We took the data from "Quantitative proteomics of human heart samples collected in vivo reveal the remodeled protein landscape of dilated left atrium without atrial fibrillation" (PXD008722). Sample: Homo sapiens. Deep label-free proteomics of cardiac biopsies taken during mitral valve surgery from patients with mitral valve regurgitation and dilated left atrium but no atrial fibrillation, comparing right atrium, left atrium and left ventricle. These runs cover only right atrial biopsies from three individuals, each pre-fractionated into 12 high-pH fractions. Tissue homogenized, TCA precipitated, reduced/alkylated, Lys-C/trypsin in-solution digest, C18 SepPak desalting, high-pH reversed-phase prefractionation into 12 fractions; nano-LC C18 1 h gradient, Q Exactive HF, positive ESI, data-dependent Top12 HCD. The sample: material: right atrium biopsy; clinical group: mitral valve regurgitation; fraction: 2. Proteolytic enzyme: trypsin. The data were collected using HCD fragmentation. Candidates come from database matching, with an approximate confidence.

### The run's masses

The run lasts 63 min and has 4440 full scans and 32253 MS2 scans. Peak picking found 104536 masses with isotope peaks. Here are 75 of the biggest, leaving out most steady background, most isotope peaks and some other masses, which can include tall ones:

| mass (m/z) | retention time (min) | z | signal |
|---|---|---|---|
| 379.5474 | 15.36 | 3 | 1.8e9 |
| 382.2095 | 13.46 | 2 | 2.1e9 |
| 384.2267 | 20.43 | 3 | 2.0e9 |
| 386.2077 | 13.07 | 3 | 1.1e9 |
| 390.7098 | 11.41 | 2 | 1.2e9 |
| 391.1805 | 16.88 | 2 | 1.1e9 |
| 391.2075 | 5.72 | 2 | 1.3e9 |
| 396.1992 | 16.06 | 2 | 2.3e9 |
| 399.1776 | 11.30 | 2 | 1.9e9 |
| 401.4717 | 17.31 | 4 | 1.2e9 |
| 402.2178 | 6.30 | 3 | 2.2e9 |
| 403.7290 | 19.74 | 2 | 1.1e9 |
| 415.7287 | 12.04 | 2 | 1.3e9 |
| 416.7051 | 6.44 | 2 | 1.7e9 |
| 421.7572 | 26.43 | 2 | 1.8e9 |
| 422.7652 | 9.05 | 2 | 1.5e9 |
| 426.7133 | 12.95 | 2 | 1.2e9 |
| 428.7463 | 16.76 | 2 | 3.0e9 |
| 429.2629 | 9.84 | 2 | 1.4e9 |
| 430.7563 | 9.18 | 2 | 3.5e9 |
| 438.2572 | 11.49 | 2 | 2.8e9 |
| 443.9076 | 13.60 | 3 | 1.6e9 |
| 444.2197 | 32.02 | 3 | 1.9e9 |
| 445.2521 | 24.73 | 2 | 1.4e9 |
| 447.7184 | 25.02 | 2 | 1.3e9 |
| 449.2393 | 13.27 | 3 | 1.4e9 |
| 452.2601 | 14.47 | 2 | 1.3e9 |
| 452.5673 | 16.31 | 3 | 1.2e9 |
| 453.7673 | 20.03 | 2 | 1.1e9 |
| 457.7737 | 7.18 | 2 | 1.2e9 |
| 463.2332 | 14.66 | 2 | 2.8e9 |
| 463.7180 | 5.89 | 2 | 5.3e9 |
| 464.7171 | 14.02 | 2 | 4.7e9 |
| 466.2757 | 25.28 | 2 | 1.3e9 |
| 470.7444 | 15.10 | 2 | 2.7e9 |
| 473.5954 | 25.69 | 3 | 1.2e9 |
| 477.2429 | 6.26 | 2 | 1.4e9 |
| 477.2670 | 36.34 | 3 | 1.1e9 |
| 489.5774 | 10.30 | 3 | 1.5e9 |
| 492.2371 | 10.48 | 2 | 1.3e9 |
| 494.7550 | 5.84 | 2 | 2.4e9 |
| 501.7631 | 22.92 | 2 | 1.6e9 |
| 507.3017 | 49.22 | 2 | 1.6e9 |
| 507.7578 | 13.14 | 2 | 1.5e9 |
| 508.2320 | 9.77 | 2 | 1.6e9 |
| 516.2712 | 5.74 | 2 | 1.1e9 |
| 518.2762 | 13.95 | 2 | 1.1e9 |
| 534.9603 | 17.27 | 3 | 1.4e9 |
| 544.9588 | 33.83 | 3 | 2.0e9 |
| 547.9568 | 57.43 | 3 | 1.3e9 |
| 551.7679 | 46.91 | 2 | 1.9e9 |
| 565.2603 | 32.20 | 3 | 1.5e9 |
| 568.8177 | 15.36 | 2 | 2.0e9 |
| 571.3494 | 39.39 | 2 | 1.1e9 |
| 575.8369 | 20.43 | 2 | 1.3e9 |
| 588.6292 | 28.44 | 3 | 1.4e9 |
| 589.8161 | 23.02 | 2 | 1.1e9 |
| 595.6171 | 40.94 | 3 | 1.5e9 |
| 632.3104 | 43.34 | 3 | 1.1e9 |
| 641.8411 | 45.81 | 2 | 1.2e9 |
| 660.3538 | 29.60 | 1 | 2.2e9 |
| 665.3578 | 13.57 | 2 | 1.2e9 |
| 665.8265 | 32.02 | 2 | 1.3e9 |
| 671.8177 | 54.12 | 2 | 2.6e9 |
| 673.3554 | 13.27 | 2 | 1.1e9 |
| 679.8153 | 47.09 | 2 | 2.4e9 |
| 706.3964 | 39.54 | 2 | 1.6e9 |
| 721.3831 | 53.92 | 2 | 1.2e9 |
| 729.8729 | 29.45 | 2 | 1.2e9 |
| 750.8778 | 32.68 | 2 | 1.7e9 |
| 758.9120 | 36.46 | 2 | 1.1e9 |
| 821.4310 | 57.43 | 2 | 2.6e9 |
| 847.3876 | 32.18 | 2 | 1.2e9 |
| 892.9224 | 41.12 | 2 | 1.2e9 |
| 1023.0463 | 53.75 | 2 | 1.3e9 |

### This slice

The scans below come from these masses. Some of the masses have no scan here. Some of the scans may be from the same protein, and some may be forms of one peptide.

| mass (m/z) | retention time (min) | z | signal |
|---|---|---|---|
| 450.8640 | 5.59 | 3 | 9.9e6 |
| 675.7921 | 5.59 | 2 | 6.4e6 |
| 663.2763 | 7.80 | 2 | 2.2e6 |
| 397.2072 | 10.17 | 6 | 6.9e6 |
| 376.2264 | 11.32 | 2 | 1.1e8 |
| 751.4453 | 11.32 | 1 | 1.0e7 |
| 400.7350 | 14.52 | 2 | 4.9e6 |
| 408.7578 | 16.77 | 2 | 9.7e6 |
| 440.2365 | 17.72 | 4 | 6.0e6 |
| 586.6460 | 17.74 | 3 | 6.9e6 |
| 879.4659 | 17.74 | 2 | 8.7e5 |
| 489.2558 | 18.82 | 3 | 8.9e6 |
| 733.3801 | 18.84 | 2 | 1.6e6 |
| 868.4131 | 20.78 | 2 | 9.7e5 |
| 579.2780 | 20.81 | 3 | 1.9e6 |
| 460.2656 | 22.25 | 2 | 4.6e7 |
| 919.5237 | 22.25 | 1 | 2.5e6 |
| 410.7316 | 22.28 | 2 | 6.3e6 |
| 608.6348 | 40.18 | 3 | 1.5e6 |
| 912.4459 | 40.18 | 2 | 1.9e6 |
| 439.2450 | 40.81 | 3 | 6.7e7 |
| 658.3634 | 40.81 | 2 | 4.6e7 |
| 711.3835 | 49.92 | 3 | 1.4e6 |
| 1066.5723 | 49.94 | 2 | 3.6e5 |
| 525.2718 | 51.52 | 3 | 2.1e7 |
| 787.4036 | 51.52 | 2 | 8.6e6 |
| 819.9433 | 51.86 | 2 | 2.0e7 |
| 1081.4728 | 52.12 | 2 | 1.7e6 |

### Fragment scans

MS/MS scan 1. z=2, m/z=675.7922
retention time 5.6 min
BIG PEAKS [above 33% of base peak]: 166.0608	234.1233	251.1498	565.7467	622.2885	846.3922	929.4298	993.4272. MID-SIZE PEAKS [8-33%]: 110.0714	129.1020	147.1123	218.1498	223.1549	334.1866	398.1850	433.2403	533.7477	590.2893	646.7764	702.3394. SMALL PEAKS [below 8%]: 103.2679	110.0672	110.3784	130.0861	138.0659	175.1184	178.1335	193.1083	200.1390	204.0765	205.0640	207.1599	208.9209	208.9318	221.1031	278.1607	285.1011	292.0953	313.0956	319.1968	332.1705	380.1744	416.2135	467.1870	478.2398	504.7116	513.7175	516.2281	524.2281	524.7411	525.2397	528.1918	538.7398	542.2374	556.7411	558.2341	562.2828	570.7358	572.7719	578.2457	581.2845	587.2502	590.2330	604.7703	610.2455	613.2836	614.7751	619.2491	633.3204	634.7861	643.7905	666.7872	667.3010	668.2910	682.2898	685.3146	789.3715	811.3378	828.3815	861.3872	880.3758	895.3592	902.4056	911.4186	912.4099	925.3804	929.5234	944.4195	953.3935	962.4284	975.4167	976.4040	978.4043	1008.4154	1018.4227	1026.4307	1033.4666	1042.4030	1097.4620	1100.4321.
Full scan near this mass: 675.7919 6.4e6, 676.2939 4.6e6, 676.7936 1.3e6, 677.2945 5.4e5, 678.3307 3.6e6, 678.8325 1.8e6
Proposed sequence: IHM(+31.99)GSC(+57.02)AENTAK
Probability: 0.90
Source protein: Acetyl-CoA acetyltransferase, mitochondrial (ACAT1, P24752)
Peak labels: [(147.1123, "y1"), (218.1498, "y2"), (319.1968, "y3"), (433.2403, "y4"), (562.2828, "y5"), (633.3204, "y6"), (880.3758, "y8"), (1100.4321, "y10"), (619.2491, "y11 2+"), (251.1498, "b2"), (558.2341, "b5"), (129.1020, "y1-H2O"), (130.0861, "y1-NH3"), (200.1390, "y2-H2O"), (416.2135, "y4-NH3"), (610.2455, "y11-H2O 2+"), (223.1549, "a2"), (666.7872, "precursor-H2O 2+"), (110.0714, "imm. H")]

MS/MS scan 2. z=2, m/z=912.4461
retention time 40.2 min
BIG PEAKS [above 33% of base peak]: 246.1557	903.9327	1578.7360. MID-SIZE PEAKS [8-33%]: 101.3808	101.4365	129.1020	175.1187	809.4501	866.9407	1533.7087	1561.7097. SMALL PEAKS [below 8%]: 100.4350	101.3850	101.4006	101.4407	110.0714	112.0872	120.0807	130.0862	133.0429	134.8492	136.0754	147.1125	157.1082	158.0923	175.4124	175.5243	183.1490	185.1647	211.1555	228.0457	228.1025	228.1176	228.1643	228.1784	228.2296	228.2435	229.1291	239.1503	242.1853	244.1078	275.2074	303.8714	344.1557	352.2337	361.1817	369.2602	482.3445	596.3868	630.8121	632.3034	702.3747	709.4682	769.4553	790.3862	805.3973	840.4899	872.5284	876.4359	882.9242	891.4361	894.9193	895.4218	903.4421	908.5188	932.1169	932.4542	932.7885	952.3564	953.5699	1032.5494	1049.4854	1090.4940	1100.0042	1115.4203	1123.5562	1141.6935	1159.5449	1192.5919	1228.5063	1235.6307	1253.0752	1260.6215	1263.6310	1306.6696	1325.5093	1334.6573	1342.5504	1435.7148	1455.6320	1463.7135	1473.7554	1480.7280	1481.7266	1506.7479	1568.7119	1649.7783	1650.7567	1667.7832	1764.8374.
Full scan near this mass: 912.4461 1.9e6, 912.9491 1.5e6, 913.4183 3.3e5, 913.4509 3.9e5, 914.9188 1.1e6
Proposed sequence: RVLINLYC(+57.02)C(+57.02)AAEDAR
Probability: 0.99
Source protein: Heat shock 70 kDa protein 12B (HSPA12B, Q96MM6)
Peak labels: [(175.1187, "y1"), (246.1557, "y2"), (361.1817, "y3"), (632.3034, "y6"), (952.3564, "y8"), (1115.4203, "y9"), (1228.5063, "y10"), (1342.5504, "y11"), (1455.6320, "y12"), (1568.7119, "y13"), (1667.7832, "y14"), (369.2602, "b3"), (482.3445, "b4"), (596.3868, "b5"), (709.4682, "b6"), (872.5284, "b7"), (1192.5919, "b9"), (1263.6310, "b10"), (1334.6573, "b11"), (1463.7135, "b12"), (1578.7360, "b13"), (1649.7783, "b14"), (157.1082, "y1-H2O"), (158.0923, "y1-NH3"), (229.1291, "y2-NH3"), (344.1557, "y3-NH3"), (1325.5093, "y11-NH3"), (1650.7567, "y14-NH3"), (239.1503, "b2-NH3"), (352.2337, "b3-NH3"), (1561.7097, "b13-NH3"), (228.1784, "a2"), (1235.6307, "a10"), (1306.6696, "a11"), (1435.7148, "a12"), (903.4421, "precursor-H2O 2+"), (903.9327, "precursor-NH3 2+"), (112.0872, "imm. R-NH3"), (133.0429, "imm. C(cam)"), (136.0754, "imm. Y")]

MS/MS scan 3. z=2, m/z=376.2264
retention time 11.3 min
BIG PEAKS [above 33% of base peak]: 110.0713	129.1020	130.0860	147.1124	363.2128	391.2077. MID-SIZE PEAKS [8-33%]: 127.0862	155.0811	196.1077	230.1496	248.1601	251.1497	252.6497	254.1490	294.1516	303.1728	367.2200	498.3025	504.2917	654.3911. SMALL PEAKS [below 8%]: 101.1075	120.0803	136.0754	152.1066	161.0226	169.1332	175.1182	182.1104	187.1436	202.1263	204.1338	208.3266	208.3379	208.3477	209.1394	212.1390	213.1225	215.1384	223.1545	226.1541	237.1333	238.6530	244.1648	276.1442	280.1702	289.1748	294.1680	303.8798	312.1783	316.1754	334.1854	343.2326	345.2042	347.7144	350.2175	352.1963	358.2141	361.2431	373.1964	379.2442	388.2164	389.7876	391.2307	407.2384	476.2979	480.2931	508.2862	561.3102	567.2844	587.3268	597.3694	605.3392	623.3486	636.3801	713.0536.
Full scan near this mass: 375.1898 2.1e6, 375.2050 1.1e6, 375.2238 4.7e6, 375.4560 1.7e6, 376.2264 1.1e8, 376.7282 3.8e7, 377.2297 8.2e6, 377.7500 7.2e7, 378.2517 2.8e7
Proposed sequence: GHVPITK
Probability: 0.85
Other contenders: other 0.15
Source protein: Coiled-coil domain-containing protein 171 (CCDC171, Q6TFL3)
Peak labels: [(147.1124, "y1"), (248.1601, "y2"), (361.2431, "y3"), (347.7144, "y6 2+"), (294.1516, "b3"), (391.2077, "b4"), (196.1077, "b4 2+"), (504.2917, "b5"), (252.6497, "b5 2+"), (605.3392, "b6"), (303.1728, "b6 2+"), (129.1020, "y1-H2O"), (130.0860, "y1-NH3"), (230.1496, "y2-H2O"), (343.2326, "y3-H2O"), (276.1442, "b3-H2O"), (373.1964, "b4-H2O"), (587.3268, "b6-H2O"), (294.1680, "b6-H2O 2+"), (363.2128, "a4"), (476.2979, "a5"), (367.2200, "precursor-H2O 2+"), (187.1436, "int. IT-CO"), (209.1394, "int. HV-CO"), (215.1384, "int. IT"), (237.1333, "int. HV"), (334.1854, "int. HVP"), (101.1075, "imm. K"), (110.0713, "imm. H")]

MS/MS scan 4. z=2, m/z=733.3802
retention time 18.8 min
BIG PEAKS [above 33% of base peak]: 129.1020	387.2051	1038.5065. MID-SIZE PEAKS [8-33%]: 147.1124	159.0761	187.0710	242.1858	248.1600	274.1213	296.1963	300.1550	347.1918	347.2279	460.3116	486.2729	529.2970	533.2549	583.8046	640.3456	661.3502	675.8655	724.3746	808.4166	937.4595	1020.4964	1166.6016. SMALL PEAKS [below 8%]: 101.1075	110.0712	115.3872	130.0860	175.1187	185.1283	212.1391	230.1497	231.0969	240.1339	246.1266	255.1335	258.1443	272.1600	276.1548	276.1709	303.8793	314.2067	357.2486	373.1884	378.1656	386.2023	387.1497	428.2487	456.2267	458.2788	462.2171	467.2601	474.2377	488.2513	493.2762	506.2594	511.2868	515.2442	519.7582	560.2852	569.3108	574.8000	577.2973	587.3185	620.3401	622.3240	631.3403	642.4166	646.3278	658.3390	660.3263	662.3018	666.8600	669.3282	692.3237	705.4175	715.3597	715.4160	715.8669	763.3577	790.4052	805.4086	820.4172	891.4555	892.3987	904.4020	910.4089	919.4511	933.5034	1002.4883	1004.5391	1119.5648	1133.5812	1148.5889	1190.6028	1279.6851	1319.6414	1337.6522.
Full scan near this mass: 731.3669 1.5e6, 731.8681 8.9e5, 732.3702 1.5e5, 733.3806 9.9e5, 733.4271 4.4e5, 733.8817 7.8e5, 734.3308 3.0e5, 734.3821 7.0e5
Proposed sequence: DALKTEFKAN(+0.98)AEK
Probability: 0.99
Source protein: ATP synthase F(1) complex subunit epsilon, mitochondrial (ATP5F1E, P56381)
Peak labels: [(147.1124, "y1"), (276.1548, "y2"), (347.1918, "y3"), (462.2171, "y4"), (533.2549, "y5"), (661.3502, "y6"), (808.4166, "y7"), (937.4595, "y8"), (1038.5065, "y9"), (519.7582, "y9 2+"), (1166.6016, "y10"), (583.8046, "y10 2+"), (1279.6851, "y11"), (640.3456, "y11 2+"), (675.8655, "y12 2+"), (187.0710, "b2"), (300.1550, "b3"), (428.2487, "b4"), (529.2970, "b5"), (658.3390, "b6"), (805.4086, "b7"), (933.5034, "b8"), (1004.5391, "b9"), (1119.5648, "b10"), (560.2852, "b10 2+"), (1190.6028, "b11"), (1319.6414, "b12"), (660.3263, "b12 2+"), (129.1020, "y1-H2O"), (130.0860, "y1-NH3"), (258.1443, "y2-H2O"), (515.2442, "y5-H2O"), (790.4052, "y7-H2O"), (919.4511, "y8-H2O"), (1020.4964, "y9-H2O"), (1148.5889, "y10-H2O"), (574.8000, "y10-H2O 2+"), (631.3403, "y11-H2O 2+"), (666.8600, "y12-H2O 2+"), (511.2868, "b5-H2O"), (159.0761, "a2"), (272.1600, "a3"), (724.3746, "precursor-H2O 2+"), (185.1283, "int. AL"), (212.1391, "int. KT-H2O"), (230.1497, "int. KT"), (231.0969, "int. TE"), (242.1858, "int. LK"), (276.1709, "int. FK"), (378.1656, "int. TEF"), (386.2023, "int. KAN(+0.98)A"), (387.1497, "int. AN(+0.98)AE"), (506.2594, "int. KTEF"), (101.1075, "imm. K")]

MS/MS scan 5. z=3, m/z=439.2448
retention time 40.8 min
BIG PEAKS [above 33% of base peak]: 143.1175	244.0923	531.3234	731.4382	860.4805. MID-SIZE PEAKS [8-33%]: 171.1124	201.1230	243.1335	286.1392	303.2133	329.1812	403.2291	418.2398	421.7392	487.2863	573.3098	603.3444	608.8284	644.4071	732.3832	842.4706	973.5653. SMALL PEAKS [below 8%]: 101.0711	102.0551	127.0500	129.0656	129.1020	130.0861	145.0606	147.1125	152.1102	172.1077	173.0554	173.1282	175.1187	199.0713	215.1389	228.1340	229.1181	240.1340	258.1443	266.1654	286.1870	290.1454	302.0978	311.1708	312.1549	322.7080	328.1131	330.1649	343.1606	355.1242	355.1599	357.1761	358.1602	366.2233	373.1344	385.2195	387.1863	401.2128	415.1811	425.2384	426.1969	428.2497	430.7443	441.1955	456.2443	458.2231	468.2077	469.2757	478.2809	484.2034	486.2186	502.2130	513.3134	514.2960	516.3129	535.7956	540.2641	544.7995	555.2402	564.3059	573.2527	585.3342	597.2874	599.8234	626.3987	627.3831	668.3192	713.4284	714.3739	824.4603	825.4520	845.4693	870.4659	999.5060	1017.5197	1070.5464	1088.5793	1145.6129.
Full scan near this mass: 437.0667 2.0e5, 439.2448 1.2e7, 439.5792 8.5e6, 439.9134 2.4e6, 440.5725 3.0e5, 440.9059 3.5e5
Proposed sequence: VAGDIESLLDRK
Probability: 0.99
Source protein: Voltage-dependent calcium channel subunit alpha-2/delta-2 (CACNA2D2, Q9NY47)
Peak labels: [(147.1125, "y1"), (303.2133, "y2"), (152.1102, "y2 2+"), (418.2398, "y3"), (531.3234, "y4"), (266.1654, "y4 2+"), (644.4071, "y5"), (322.7080, "y5 2+"), (731.4382, "y6"), (366.2233, "y6 2+"), (860.4805, "y7"), (430.7443, "y7 2+"), (973.5653, "y8"), (487.2863, "y8 2+"), (544.7995, "y9 2+"), (1145.6129, "y10"), (573.3098, "y10 2+"), (608.8284, "y11 2+"), (171.1124, "b2"), (228.1340, "b3"), (343.1606, "b4"), (456.2443, "b5"), (129.1020, "y1-H2O"), (130.0861, "y1-NH3"), (286.1870, "y2-NH3"), (401.2128, "y3-NH3"), (513.3134, "y4-H2O"), (514.2960, "y4-NH3"), (626.3987, "y5-H2O"), (627.3831, "y5-NH3"), (713.4284, "y6-H2O"), (842.4706, "y7-H2O"), (421.7392, "y7-H2O 2+"), (478.2809, "y8-H2O 2+"), (535.7956, "y9-H2O 2+"), (564.3059, "y10-H2O 2+"), (599.8234, "y11-H2O 2+"), (143.1175, "a2"), (428.2497, "a5"), (101.0711, "int. AG-CO"), (129.0656, "int. AG"), (145.0606, "int. GD-CO"), (173.0554, "int. GD"), (173.1282, "int. SL-CO"), (201.1230, "int. SL"), (215.1389, "int. IE-CO"), (229.1181, "int. DI"), (243.1335, "int. IE"), (244.0923, "int. AGD"), (286.1392, "int. GDI"), (312.1549, "int. IES-H2O"), (330.1649, "int. IES"), (357.1761, "int. AGDI"), (358.1602, "int. DIE"), (385.2195, "int. LDR"), (415.1811, "int. GDIE"), (102.0551, "imm. E")]

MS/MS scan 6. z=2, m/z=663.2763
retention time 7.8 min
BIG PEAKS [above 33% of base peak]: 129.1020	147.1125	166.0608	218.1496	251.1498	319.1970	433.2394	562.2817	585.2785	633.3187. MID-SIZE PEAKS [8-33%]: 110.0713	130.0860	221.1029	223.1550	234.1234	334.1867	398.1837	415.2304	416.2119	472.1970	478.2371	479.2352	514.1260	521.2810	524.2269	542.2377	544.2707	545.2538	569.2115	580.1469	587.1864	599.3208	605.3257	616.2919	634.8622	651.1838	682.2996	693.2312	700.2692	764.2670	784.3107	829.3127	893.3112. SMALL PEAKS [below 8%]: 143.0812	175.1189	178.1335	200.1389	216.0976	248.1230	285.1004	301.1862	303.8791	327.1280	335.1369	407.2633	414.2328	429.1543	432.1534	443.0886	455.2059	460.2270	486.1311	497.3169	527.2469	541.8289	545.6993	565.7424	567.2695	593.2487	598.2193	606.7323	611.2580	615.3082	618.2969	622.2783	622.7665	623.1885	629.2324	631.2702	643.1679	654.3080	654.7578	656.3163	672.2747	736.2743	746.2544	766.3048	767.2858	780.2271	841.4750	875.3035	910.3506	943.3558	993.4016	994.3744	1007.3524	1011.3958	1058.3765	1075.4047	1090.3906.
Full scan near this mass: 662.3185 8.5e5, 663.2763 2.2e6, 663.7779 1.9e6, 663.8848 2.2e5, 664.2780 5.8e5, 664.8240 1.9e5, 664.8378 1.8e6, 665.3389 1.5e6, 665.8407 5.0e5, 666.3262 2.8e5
Relative to scan 1, the neutral mass is about 25.03 Da lighter. Recurring here: that scan's b2, y1, y2, y3, y4, y5 and y6. Shifted by that mass, divided by the ion's charge: that scan's y10 to 1075.4047, y11 2+ to 606.7323.
Proposed sequence: IHM(+15.99)GSC(+47.98)AENTAK
Probability: 0.90
Source protein: Acetyl-CoA acetyltransferase, mitochondrial (ACAT1, P24752)
Peak labels: [(147.1125, "y1"), (218.1496, "y2"), (319.1970, "y3"), (433.2394, "y4"), (562.2817, "y5"), (633.3187, "y6"), (784.3107, "y7"), (1075.4047, "y10"), (606.7323, "y11 2+"), (251.1498, "b2"), (398.1837, "b3"), (455.2059, "b4"), (542.2377, "b5"), (693.2312, "b6"), (764.2670, "b7"), (893.3112, "b8"), (1007.3524, "b9"), (129.1020, "y1-H2O"), (130.0860, "y1-NH3"), (200.1389, "y2-H2O"), (301.1862, "y3-H2O"), (415.2304, "y4-H2O"), (416.2119, "y4-NH3"), (544.2707, "y5-H2O"), (545.2538, "y5-NH3"), (615.3082, "y6-H2O"), (616.2919, "y6-NH3"), (766.3048, "y7-H2O"), (767.2858, "y7-NH3"), (910.3506, "y9-H2O"), (1011.3958, "y10-CH4SO"), (1058.3765, "y10-NH3"), (598.2193, "y11-NH3 2+"), (334.1867, "b3-CH4SO"), (478.2371, "b5-CH4SO"), (524.2269, "b5-H2O"), (629.2324, "b6-CH4SO"), (700.2692, "b7-CH4SO"), (746.2544, "b7-H2O"), (829.3127, "b8-CH4SO"), (875.3035, "b8-H2O"), (943.3558, "b9-CH4SO"), (1090.3906, "b10-H2O"), (545.6993, "b10-H2O 2+"), (223.1550, "a2"), (736.2743, "a7"), (654.7578, "precursor-NH3 2+"), (216.0976, "int. NT"), (285.1004, "int. HM(+15.99)"), (429.1543, "int. HM(+15.99)GS"), (443.0886, "int. M(+15.99)GSC(+47.98)"), (110.0713, "imm. H")]

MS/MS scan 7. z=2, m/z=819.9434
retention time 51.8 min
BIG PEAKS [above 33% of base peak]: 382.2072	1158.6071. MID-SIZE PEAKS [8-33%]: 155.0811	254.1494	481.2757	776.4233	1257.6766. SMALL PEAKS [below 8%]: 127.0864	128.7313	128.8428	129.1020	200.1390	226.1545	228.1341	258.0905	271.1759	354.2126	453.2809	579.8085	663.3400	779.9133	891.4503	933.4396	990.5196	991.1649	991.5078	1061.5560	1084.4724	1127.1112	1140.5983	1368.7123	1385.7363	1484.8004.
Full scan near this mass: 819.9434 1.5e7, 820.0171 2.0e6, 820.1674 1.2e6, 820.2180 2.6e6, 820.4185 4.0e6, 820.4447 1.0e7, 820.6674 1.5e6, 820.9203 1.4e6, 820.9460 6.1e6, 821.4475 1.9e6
Proposed sequence: no confident match

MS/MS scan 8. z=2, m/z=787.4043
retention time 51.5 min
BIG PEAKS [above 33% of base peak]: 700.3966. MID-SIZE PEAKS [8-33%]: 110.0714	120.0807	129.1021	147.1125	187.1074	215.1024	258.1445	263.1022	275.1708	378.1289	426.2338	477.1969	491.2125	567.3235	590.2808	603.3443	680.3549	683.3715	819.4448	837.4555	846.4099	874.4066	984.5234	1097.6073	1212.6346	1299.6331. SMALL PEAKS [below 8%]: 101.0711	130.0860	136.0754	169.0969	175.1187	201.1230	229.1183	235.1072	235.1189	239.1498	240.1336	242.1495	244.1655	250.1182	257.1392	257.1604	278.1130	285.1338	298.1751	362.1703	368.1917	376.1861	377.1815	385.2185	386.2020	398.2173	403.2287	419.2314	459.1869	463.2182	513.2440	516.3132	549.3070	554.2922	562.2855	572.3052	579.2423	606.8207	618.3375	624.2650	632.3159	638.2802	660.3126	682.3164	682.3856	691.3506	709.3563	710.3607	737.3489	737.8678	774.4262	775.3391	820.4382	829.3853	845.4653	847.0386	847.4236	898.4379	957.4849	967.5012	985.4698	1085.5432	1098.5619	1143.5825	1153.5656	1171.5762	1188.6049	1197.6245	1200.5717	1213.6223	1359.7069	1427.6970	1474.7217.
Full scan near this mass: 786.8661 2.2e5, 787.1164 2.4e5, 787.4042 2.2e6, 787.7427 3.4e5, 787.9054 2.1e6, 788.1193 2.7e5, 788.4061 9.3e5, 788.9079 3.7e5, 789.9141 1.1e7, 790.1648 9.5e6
Proposed sequence: VDFDIFHPSLQQK
Probability: 0.99
Source protein: NADH dehydrogenase (ubiquinone) complex I, assembly factor 6 (NDUFAF6, Q330K2)
Peak labels: [(147.1125, "y1"), (275.1708, "y2"), (403.2287, "y3"), (516.3132, "y4"), (603.3443, "y5"), (700.3966, "y6"), (837.4555, "y7"), (419.2314, "y7 2+"), (984.5234, "y8"), (1097.6073, "y9"), (549.3070, "y9 2+"), (1212.6346, "y10"), (606.8207, "y10 2+"), (1359.7069, "y11"), (680.3549, "y11 2+"), (1474.7217, "y12"), (737.8678, "y12 2+"), (215.1024, "b2"), (362.1703, "b3"), (477.1969, "b4"), (590.2808, "b5"), (737.3489, "b6"), (874.4066, "b7"), (1171.5762, "b10"), (1299.6331, "b11"), (1427.6970, "b12"), (129.1021, "y1-H2O"), (130.0860, "y1-NH3"), (257.1604, "y2-H2O"), (258.1445, "y2-NH3"), (385.2185, "y3-H2O"), (386.2020, "y3-NH3"), (682.3856, "y6-H2O"), (683.3715, "y6-NH3"), (819.4448, "y7-H2O"), (967.5012, "y8-NH3"), (459.1869, "b4-H2O"), (1153.5656, "b10-H2O"), (187.1074, "a2"), (562.2855, "a5"), (709.3563, "a6"), (846.4099, "a7"), (1143.5825, "a10"), (201.1230, "int. SL"), (229.1183, "int. DI"), (235.1072, "int. DF-CO"), (235.1189, "int. HP"), (242.1495, "int. LQ"), (257.1392, "int. FH-CO"), (263.1022, "int. DF"), (285.1338, "int. FH"), (298.1751, "int. PSL"), (376.1861, "int. FDI"), (378.1289, "int. DFD"), (398.2173, "int. IFH"), (426.2338, "int. PSLQ"), (491.2125, "int. DFDI"), (513.2440, "int. DIFH"), (554.2922, "int. PSLQQ"), (101.0711, "imm. Q"), (110.0714, "imm. H"), (120.0807, "imm. F")]

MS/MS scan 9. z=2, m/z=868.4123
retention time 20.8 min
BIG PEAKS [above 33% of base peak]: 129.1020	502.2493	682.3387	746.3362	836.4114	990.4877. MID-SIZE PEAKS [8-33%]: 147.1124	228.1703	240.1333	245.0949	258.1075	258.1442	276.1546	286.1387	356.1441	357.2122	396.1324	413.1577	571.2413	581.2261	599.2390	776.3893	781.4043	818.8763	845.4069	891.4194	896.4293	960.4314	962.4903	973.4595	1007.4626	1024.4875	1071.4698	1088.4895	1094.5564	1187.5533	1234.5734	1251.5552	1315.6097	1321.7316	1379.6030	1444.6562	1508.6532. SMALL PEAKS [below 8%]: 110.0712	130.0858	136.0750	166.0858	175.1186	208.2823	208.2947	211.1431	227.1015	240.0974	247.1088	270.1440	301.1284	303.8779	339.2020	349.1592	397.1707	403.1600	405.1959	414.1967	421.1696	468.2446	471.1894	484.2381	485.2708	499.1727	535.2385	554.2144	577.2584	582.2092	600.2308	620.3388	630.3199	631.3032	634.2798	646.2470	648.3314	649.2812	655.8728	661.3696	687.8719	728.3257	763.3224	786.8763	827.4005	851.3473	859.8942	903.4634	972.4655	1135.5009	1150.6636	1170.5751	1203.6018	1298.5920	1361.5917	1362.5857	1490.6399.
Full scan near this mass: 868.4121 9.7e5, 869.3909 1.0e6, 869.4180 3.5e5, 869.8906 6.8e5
Proposed sequence: VKEQYQDVPM(+15.99)PEEK
Probability: 0.99
Source protein: Plakophilin-2 (PKP2, Q99959)
Peak labels: [(147.1124, "y1"), (276.1546, "y2"), (405.1959, "y3"), (502.2493, "y4"), (649.2812, "y5"), (746.3362, "y6"), (845.4069, "y7"), (960.4314, "y8"), (1088.4895, "y9"), (1251.5552, "y10"), (1379.6030, "y11"), (1508.6532, "y12"), (818.8763, "y13 2+"), (228.1703, "b2"), (357.2122, "b3"), (485.2708, "b4"), (648.3314, "b5"), (776.3893, "b6"), (891.4194, "b7"), (990.4877, "b8"), (1234.5734, "b10"), (129.1020, "y1-H2O"), (130.0858, "y1-NH3"), (258.1442, "y2-H2O"), (484.2381, "y4-H2O"), (682.3387, "y6-CH4SO"), (728.3257, "y6-H2O"), (781.4043, "y7-CH4SO"), (827.4005, "y7-H2O"), (414.1967, "y7-H2O 2+"), (896.4293, "y8-CH4SO"), (1024.4875, "y9-CH4SO"), (1071.4698, "y9-NH3"), (1187.5533, "y10-CH4SO"), (1315.6097, "y11-CH4SO"), (1361.5917, "y11-H2O"), (1362.5857, "y11-NH3"), (1444.6562, "y12-CH4SO"), (1490.6399, "y12-H2O"), (786.8763, "y13-CH4SO 2+"), (211.1431, "b2-NH3"), (339.2020, "b3-H2O"), (468.2446, "b4-NH3"), (630.3199, "b5-H2O"), (631.3032, "b5-NH3"), (973.4595, "b8-NH3"), (1170.5751, "b10-CH4SO"), (620.3388, "a5"), (962.4903, "a8"), (836.4114, "precursor-CH4SO 2+"), (859.8942, "precursor-NH3 2+"), (227.1015, "int. PE"), (240.0974, "int. EQ-H2O"), (245.0949, "int. PM(+15.99)"), (258.1075, "int. EQ"), (356.1441, "int. PEE"), (403.1600, "int. EQY-H2O"), (421.1696, "int. EQY"), (471.1894, "int. PM(+15.99)PE"), (600.2308, "int. PM(+15.99)PEE"), (136.0750, "imm. Y")]

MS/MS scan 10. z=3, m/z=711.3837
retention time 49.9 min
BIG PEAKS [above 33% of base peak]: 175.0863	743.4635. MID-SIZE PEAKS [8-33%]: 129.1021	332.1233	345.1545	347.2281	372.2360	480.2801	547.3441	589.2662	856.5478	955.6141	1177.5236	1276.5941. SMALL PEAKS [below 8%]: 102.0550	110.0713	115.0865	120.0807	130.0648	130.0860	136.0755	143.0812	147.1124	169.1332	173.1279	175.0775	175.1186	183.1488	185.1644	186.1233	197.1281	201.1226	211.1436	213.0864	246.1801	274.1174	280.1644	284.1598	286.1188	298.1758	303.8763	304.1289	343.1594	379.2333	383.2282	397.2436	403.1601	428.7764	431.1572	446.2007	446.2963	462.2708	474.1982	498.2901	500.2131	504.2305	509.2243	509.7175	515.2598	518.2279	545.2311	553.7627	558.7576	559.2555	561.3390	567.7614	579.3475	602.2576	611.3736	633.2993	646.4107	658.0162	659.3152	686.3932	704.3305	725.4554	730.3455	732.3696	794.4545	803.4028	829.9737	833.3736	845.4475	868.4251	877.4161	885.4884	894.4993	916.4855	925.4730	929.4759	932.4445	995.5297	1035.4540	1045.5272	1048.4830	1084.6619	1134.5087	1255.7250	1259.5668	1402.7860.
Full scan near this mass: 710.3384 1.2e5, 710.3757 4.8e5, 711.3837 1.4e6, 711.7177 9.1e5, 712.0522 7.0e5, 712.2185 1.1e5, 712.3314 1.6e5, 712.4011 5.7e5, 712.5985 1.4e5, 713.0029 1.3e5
Proposed sequence: AAW(+15.99)EAGKFGNEVIPVTVTVK
Probability: 0.90
Source protein: Acetyl-CoA acetyltransferase, mitochondrial (ACAT1, P24752)
Peak labels: [(147.1124, "y1"), (246.1801, "y2"), (347.2281, "y3"), (446.2963, "y4"), (547.3441, "y5"), (646.4107, "y6"), (743.4635, "y7"), (372.2360, "y7 2+"), (856.5478, "y8"), (428.7764, "y8 2+"), (955.6141, "y9"), (1084.6619, "y10"), (1255.7250, "y12"), (1402.7860, "y13"), (794.4545, "y15 2+"), (829.9737, "y16 2+"), (894.4993, "y17 2+"), (995.5297, "y18 2+"), (143.0812, "b2"), (345.1545, "b3"), (474.1982, "b4"), (545.2311, "b5"), (602.2576, "b6"), (730.3455, "b7"), (877.4161, "b8"), (1048.4830, "b10"), (1177.5236, "b11"), (589.2662, "b11 2+"), (1276.5941, "b12"), (129.1021, "y1-H2O"), (130.0860, "y1-NH3"), (725.4554, "y7-H2O"), (885.4884, "y17-H2O 2+"), (1259.5668, "b12-NH3"), (115.0865, "a2"), (446.2007, "a4"), (169.1332, "int. PV-CO"), (173.1279, "int. VT-CO"), (183.1488, "int. IP-CO"), (186.1233, "int. GK"), (197.1281, "int. PV"), (201.1226, "int. VT"), (211.1436, "int. IP"), (274.1174, "int. AW(+15.99)"), (280.1644, "int. PVT-H2O"), (298.1758, "int. PVT"), (304.1289, "int. W(+15.99)E-CO"), (332.1233, "int. W(+15.99)E"), (343.1594, "int. NEV"), (397.2436, "int. PVTV"), (403.1601, "int. AW(+15.99)E"), (498.2901, "int. PVTVT"), (102.0550, "imm. E"), (120.0807, "imm. F")]

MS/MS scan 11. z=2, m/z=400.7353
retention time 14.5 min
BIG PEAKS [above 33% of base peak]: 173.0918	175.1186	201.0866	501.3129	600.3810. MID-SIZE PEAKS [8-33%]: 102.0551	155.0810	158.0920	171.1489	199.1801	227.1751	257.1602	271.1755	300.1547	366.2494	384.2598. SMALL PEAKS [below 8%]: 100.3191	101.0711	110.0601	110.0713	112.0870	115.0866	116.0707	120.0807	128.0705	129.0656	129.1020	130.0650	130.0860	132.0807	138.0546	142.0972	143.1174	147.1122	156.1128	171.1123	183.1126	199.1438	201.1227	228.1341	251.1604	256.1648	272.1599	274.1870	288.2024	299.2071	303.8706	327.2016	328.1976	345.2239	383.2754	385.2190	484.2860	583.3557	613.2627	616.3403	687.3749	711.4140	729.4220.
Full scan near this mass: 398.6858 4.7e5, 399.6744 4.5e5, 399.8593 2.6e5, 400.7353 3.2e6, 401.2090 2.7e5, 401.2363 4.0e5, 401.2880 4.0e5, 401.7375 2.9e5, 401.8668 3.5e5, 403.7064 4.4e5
Proposed sequence: AEVVGAVR
Probability: 0.99
Source protein: Inositol 1,4,5-triphosphate receptor associated 1 (IRAG1, Q9Y6F6)
Peak labels: [(175.1186, "y1"), (274.1870, "y2"), (345.2239, "y3"), (501.3129, "y5"), (251.1604, "y5 2+"), (600.3810, "y6"), (729.4220, "y7"), (201.0866, "b2"), (300.1547, "b3"), (158.0920, "y1-NH3"), (257.1602, "y2-NH3"), (328.1976, "y3-NH3"), (385.2190, "y4-NH3"), (484.2860, "y5-NH3"), (583.3557, "y6-NH3"), (711.4140, "y7-H2O"), (173.0918, "a2"), (272.1599, "a3"), (101.0711, "int. GA-CO"), (129.0656, "int. GA"), (143.1174, "int. AV-CO"), (171.1123, "int. AV"), (171.1489, "int. VV-CO"), (199.1438, "int. VV"), (228.1341, "int. VGA"), (256.1648, "int. VVG"), (327.2016, "int. VVGA"), (102.0551, "imm. E"), (112.0870, "imm. R-NH3")]

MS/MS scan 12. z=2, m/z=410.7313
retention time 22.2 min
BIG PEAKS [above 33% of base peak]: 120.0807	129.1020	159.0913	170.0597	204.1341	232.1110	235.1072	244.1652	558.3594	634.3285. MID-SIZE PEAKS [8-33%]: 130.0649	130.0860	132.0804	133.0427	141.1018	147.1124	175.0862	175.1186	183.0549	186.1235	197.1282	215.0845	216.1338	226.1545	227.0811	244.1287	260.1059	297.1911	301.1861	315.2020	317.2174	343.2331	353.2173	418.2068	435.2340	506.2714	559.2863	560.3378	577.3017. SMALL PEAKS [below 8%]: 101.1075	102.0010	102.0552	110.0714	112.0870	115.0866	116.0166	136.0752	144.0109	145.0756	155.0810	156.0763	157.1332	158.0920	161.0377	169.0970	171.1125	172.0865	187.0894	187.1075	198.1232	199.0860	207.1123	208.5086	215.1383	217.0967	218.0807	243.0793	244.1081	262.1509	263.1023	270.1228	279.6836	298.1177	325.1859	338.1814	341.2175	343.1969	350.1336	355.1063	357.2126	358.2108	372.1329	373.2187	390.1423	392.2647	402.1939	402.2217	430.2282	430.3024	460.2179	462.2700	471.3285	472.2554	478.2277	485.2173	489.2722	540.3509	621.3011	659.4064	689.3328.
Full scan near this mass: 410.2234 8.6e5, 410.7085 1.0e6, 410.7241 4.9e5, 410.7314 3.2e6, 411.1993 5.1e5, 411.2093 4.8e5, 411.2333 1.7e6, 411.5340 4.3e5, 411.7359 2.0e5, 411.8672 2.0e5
Proposed sequence: DFSKVPK
Probability: 0.99
Source protein: Acetyl-CoA acetyltransferase, mitochondrial (ACAT1, P24752)
Peak labels: [(147.1124, "y1"), (244.1652, "y2"), (343.2331, "y3"), (471.3285, "y4"), (558.3594, "y5"), (279.6836, "y5 2+"), (353.2173, "y6 2+"), (263.1023, "b2"), (350.1336, "b3"), (478.2277, "b4"), (577.3017, "b5"), (129.1020, "y1-H2O"), (130.0860, "y1-NH3"), (226.1545, "y2-H2O"), (540.3509, "y5-H2O"), (460.2179, "b4-H2O"), (559.2863, "b5-H2O"), (235.1072, "a2"), (402.2217, "precursor-NH3 2+"), (297.1911, "int. SKV-H2O"), (315.2020, "int. SKV"), (462.2700, "int. FSKV"), (101.1075, "imm. K"), (120.0807, "imm. F")]

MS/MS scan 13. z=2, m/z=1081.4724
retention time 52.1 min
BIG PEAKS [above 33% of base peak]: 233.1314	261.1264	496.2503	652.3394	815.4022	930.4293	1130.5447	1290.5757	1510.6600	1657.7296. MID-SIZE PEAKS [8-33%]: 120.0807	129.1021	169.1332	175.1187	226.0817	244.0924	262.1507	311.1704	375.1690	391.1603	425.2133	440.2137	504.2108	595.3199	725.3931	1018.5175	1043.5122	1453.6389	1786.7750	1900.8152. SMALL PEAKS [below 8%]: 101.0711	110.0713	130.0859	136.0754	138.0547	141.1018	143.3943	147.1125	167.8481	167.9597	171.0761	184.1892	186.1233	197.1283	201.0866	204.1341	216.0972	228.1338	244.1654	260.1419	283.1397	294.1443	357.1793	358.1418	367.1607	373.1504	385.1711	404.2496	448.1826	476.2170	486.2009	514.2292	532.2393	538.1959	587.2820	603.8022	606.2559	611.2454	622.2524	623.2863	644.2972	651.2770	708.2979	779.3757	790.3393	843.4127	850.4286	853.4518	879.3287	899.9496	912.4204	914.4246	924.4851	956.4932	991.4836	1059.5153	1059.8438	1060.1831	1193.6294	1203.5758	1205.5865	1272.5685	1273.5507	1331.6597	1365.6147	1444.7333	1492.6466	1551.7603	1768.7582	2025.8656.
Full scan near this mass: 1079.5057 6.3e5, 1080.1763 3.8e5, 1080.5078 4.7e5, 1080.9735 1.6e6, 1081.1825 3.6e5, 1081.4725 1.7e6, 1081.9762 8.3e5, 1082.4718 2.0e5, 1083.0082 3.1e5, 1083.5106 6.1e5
Proposed sequence: unknown

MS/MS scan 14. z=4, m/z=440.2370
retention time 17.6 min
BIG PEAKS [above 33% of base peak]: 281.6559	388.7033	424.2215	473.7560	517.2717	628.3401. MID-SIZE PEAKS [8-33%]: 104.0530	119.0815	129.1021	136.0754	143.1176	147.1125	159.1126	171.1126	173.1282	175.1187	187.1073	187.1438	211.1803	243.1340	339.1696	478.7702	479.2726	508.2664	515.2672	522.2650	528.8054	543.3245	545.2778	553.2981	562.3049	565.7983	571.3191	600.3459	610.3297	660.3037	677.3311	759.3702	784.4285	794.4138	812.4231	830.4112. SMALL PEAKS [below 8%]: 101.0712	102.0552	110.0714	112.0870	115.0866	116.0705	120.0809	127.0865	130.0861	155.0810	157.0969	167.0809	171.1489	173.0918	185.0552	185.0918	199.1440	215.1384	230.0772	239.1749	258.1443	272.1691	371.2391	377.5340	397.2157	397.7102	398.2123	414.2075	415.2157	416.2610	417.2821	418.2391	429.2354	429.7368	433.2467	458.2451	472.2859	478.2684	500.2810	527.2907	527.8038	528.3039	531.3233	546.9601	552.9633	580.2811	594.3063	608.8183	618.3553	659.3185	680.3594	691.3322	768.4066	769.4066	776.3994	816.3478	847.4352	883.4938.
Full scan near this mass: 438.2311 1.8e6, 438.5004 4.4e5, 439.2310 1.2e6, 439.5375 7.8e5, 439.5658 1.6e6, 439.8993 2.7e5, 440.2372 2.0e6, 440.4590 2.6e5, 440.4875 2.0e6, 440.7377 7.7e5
Proposed sequence: TLREAGPSVAVDSSGRR
Probability: 0.99
Source protein: Plakophilin-2 (PKP2, Q99959)
Peak labels: [(175.1187, "y1"), (130.0861, "y3 3+"), (562.3049, "y5"), (281.6559, "y5 2+"), (677.3311, "y6"), (339.1696, "y6 2+"), (776.3994, "y7"), (388.7033, "y7 2+"), (847.4352, "y8"), (424.2215, "y8 2+"), (473.7560, "y9 2+"), (517.2717, "y10 2+"), (565.7983, "y11 2+"), (377.5340, "y11 3+"), (594.3063, "y12 2+"), (515.2672, "y15 3+"), (552.9633, "y16 3+"), (215.1384, "b2"), (371.2391, "b3"), (500.2810, "b4"), (571.3191, "b5"), (628.3401, "b6"), (812.4231, "b8"), (458.2451, "y4-NH3"), (545.2778, "y5-NH3"), (659.3185, "y6-H2O"), (660.3037, "y6-NH3"), (759.3702, "y7-NH3"), (830.4112, "y8-NH3"), (415.2157, "y8-H2O 2+"), (508.2664, "y10-H2O 2+"), (610.3297, "b6-H2O"), (794.4138, "b8-H2O"), (397.7102, "b8-H2O 2+"), (187.1438, "a2"), (472.2859, "a4"), (543.3245, "a5"), (600.3459, "a6"), (784.4285, "a8"), (127.0865, "int. GP-CO"), (143.1176, "int. VA-CO"), (155.0810, "int. GP"), (157.0969, "int. PS-CO"), (159.1126, "int. SV-CO"), (167.0809, "int. PS-H2O"), (171.1126, "int. VA"), (185.0918, "int. PS"), (187.1073, "int. SV"), (258.1443, "int. SVA"), (414.2075, "int. REAG"), (102.0552, "imm. E"), (112.0870, "imm. R-NH3"), (553.2981, "y16 3+ M+1")]

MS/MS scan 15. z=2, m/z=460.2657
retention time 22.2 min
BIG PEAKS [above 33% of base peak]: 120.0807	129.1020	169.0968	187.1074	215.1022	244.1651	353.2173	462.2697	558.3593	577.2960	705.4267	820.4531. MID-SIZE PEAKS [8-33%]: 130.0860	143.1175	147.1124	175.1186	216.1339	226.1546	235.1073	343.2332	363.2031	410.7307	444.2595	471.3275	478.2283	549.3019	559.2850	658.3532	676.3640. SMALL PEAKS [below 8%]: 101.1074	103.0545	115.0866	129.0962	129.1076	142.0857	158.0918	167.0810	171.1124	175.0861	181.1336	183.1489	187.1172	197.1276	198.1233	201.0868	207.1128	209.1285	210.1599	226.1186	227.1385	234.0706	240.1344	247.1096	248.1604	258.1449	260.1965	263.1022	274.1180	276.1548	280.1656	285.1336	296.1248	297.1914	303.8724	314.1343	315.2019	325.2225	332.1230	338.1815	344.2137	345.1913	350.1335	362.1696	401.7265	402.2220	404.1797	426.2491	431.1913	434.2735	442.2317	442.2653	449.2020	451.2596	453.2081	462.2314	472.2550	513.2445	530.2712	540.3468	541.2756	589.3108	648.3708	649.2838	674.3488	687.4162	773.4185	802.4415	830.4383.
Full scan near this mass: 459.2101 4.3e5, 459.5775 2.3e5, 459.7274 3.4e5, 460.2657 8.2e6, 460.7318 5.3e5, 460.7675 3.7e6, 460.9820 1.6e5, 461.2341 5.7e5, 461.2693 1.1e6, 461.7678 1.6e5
Against scan 12, this peptide measures about 99.07 Da heavier. The two peak together, so the shorter may have broken off the longer in the ion source. Recurring here: that scan's y1, y2, y3, y4, y5 and y6 2+. Shifted by that mass: scan 12's b2 to 362.1696 (b3 here), b3 to 449.2020 (b4 here), b4 to 577.2960 (b5 here), b5 to 676.3640 (b6 here).
Proposed sequence: VDFSKVPK
Probability: 0.99
Source protein: Acetyl-CoA acetyltransferase, mitochondrial (ACAT1, P24752)
Peak labels: [(147.1124, "y1"), (244.1651, "y2"), (343.2332, "y3"), (471.3275, "y4"), (558.3593, "y5"), (705.4267, "y6"), (353.2173, "y6 2+"), (820.4531, "y7"), (410.7307, "y7 2+"), (215.1022, "b2"), (362.1696, "b3"), (449.2020, "b4"), (577.2960, "b5"), (676.3640, "b6"), (773.4185, "b7"), (129.1020, "y1-H2O"), (130.0860, "y1-NH3"), (226.1546, "y2-H2O"), (227.1385, "y2-NH3"), (325.2225, "y3-H2O"), (540.3468, "y5-H2O"), (687.4162, "y6-H2O"), (344.2137, "y6-H2O 2+"), (802.4415, "y7-H2O"), (401.7265, "y7-H2O 2+"), (402.2220, "y7-NH3 2+"), (431.1913, "b4-H2O"), (559.2850, "b5-H2O"), (658.3532, "b6-H2O"), (187.1074, "a2"), (549.3019, "a5"), (648.3708, "a6"), (451.2596, "precursor-H2O 2+"), (197.1276, "int. VP"), (198.1233, "int. SK-H2O"), (207.1128, "int. FS-CO"), (216.1339, "int. SK"), (235.1073, "int. FS"), (263.1022, "int. DF"), (297.1914, "int. SKV-H2O"), (315.2019, "int. SKV"), (332.1230, "int. DFS-H2O"), (345.1913, "int. FSK-H2O"), (350.1335, "int. DFS"), (363.2031, "int. FSK"), (462.2697, "int. FSKV"), (478.2283, "int. DFSK"), (101.1074, "imm. K"), (120.0807, "imm. F")]

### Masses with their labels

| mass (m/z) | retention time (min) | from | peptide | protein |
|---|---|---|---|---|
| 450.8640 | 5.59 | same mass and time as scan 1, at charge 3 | IHM(+31.99)GSC(+57.02)AENTAK | ACAT1 |
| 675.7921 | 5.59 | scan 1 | IHM(+31.99)GSC(+57.02)AENTAK | ACAT1 |
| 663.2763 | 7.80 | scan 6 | IHM(+15.99)GSC(+47.98)AENTAK | ACAT1 |
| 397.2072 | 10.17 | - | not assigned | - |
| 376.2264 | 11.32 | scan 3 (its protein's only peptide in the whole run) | GHVPITK | CCDC171 (rests on one peptide) |
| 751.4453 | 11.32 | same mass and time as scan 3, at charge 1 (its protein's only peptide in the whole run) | GHVPITK | CCDC171 (rests on one peptide) |
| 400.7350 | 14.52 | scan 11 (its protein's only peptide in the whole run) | AEVVGAVR | IRAG1 (rests on one peptide) |
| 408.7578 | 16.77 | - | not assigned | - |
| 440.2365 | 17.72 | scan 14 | TLREAGPSVAVDSSGRR | PKP2 |
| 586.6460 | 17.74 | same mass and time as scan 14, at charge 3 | TLREAGPSVAVDSSGRR | PKP2 |
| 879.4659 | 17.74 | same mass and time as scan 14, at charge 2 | TLREAGPSVAVDSSGRR | PKP2 |
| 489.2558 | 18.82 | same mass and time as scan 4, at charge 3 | DALKTEFKAN(+0.98)AEK | ATP5F1E |
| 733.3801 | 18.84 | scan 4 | DALKTEFKAN(+0.98)AEK | ATP5F1E |
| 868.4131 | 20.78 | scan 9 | VKEQYQDVPM(+15.99)PEEK | PKP2 |
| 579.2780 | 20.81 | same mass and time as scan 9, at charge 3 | VKEQYQDVPM(+15.99)PEEK | PKP2 |
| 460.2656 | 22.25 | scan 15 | VDFSKVPK | ACAT1 |
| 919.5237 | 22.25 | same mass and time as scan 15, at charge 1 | VDFSKVPK | ACAT1 |
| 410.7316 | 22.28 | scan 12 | DFSKVPK | ACAT1 |
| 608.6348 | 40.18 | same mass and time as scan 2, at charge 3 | RVLINLYC(+57.02)C(+57.02)AAEDAR | HSPA12B |
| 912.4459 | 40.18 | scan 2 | RVLINLYC(+57.02)C(+57.02)AAEDAR | HSPA12B |
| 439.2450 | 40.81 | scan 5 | VAGDIESLLDRK | CACNA2D2 |
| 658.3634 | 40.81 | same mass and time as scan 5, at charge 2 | VAGDIESLLDRK | CACNA2D2 |
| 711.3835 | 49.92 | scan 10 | AAW(+15.99)EAGKFGNEVIPVTVTVK | ACAT1 |
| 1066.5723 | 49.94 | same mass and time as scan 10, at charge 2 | AAW(+15.99)EAGKFGNEVIPVTVTVK | ACAT1 |
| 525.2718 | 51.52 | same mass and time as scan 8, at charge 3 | VDFDIFHPSLQQK | NDUFAF6 |
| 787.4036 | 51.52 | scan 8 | VDFDIFHPSLQQK | NDUFAF6 |
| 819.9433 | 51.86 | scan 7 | not assigned | - |
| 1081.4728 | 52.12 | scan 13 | not assigned | - |

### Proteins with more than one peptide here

- Scans 1, 6, 10, 12 and 15: 4 peptides of Acetyl-CoA acetyltransferase, mitochondrial (ACAT1, P24752). These scans cover residues 191-202, 224-243 and 259-266 of its 427 residues.
- Scans 9 and 14: 2 peptides of Plakophilin-2 (PKP2, Q99959). These scans cover residues 300-316 and 655-668 of its 881 residues.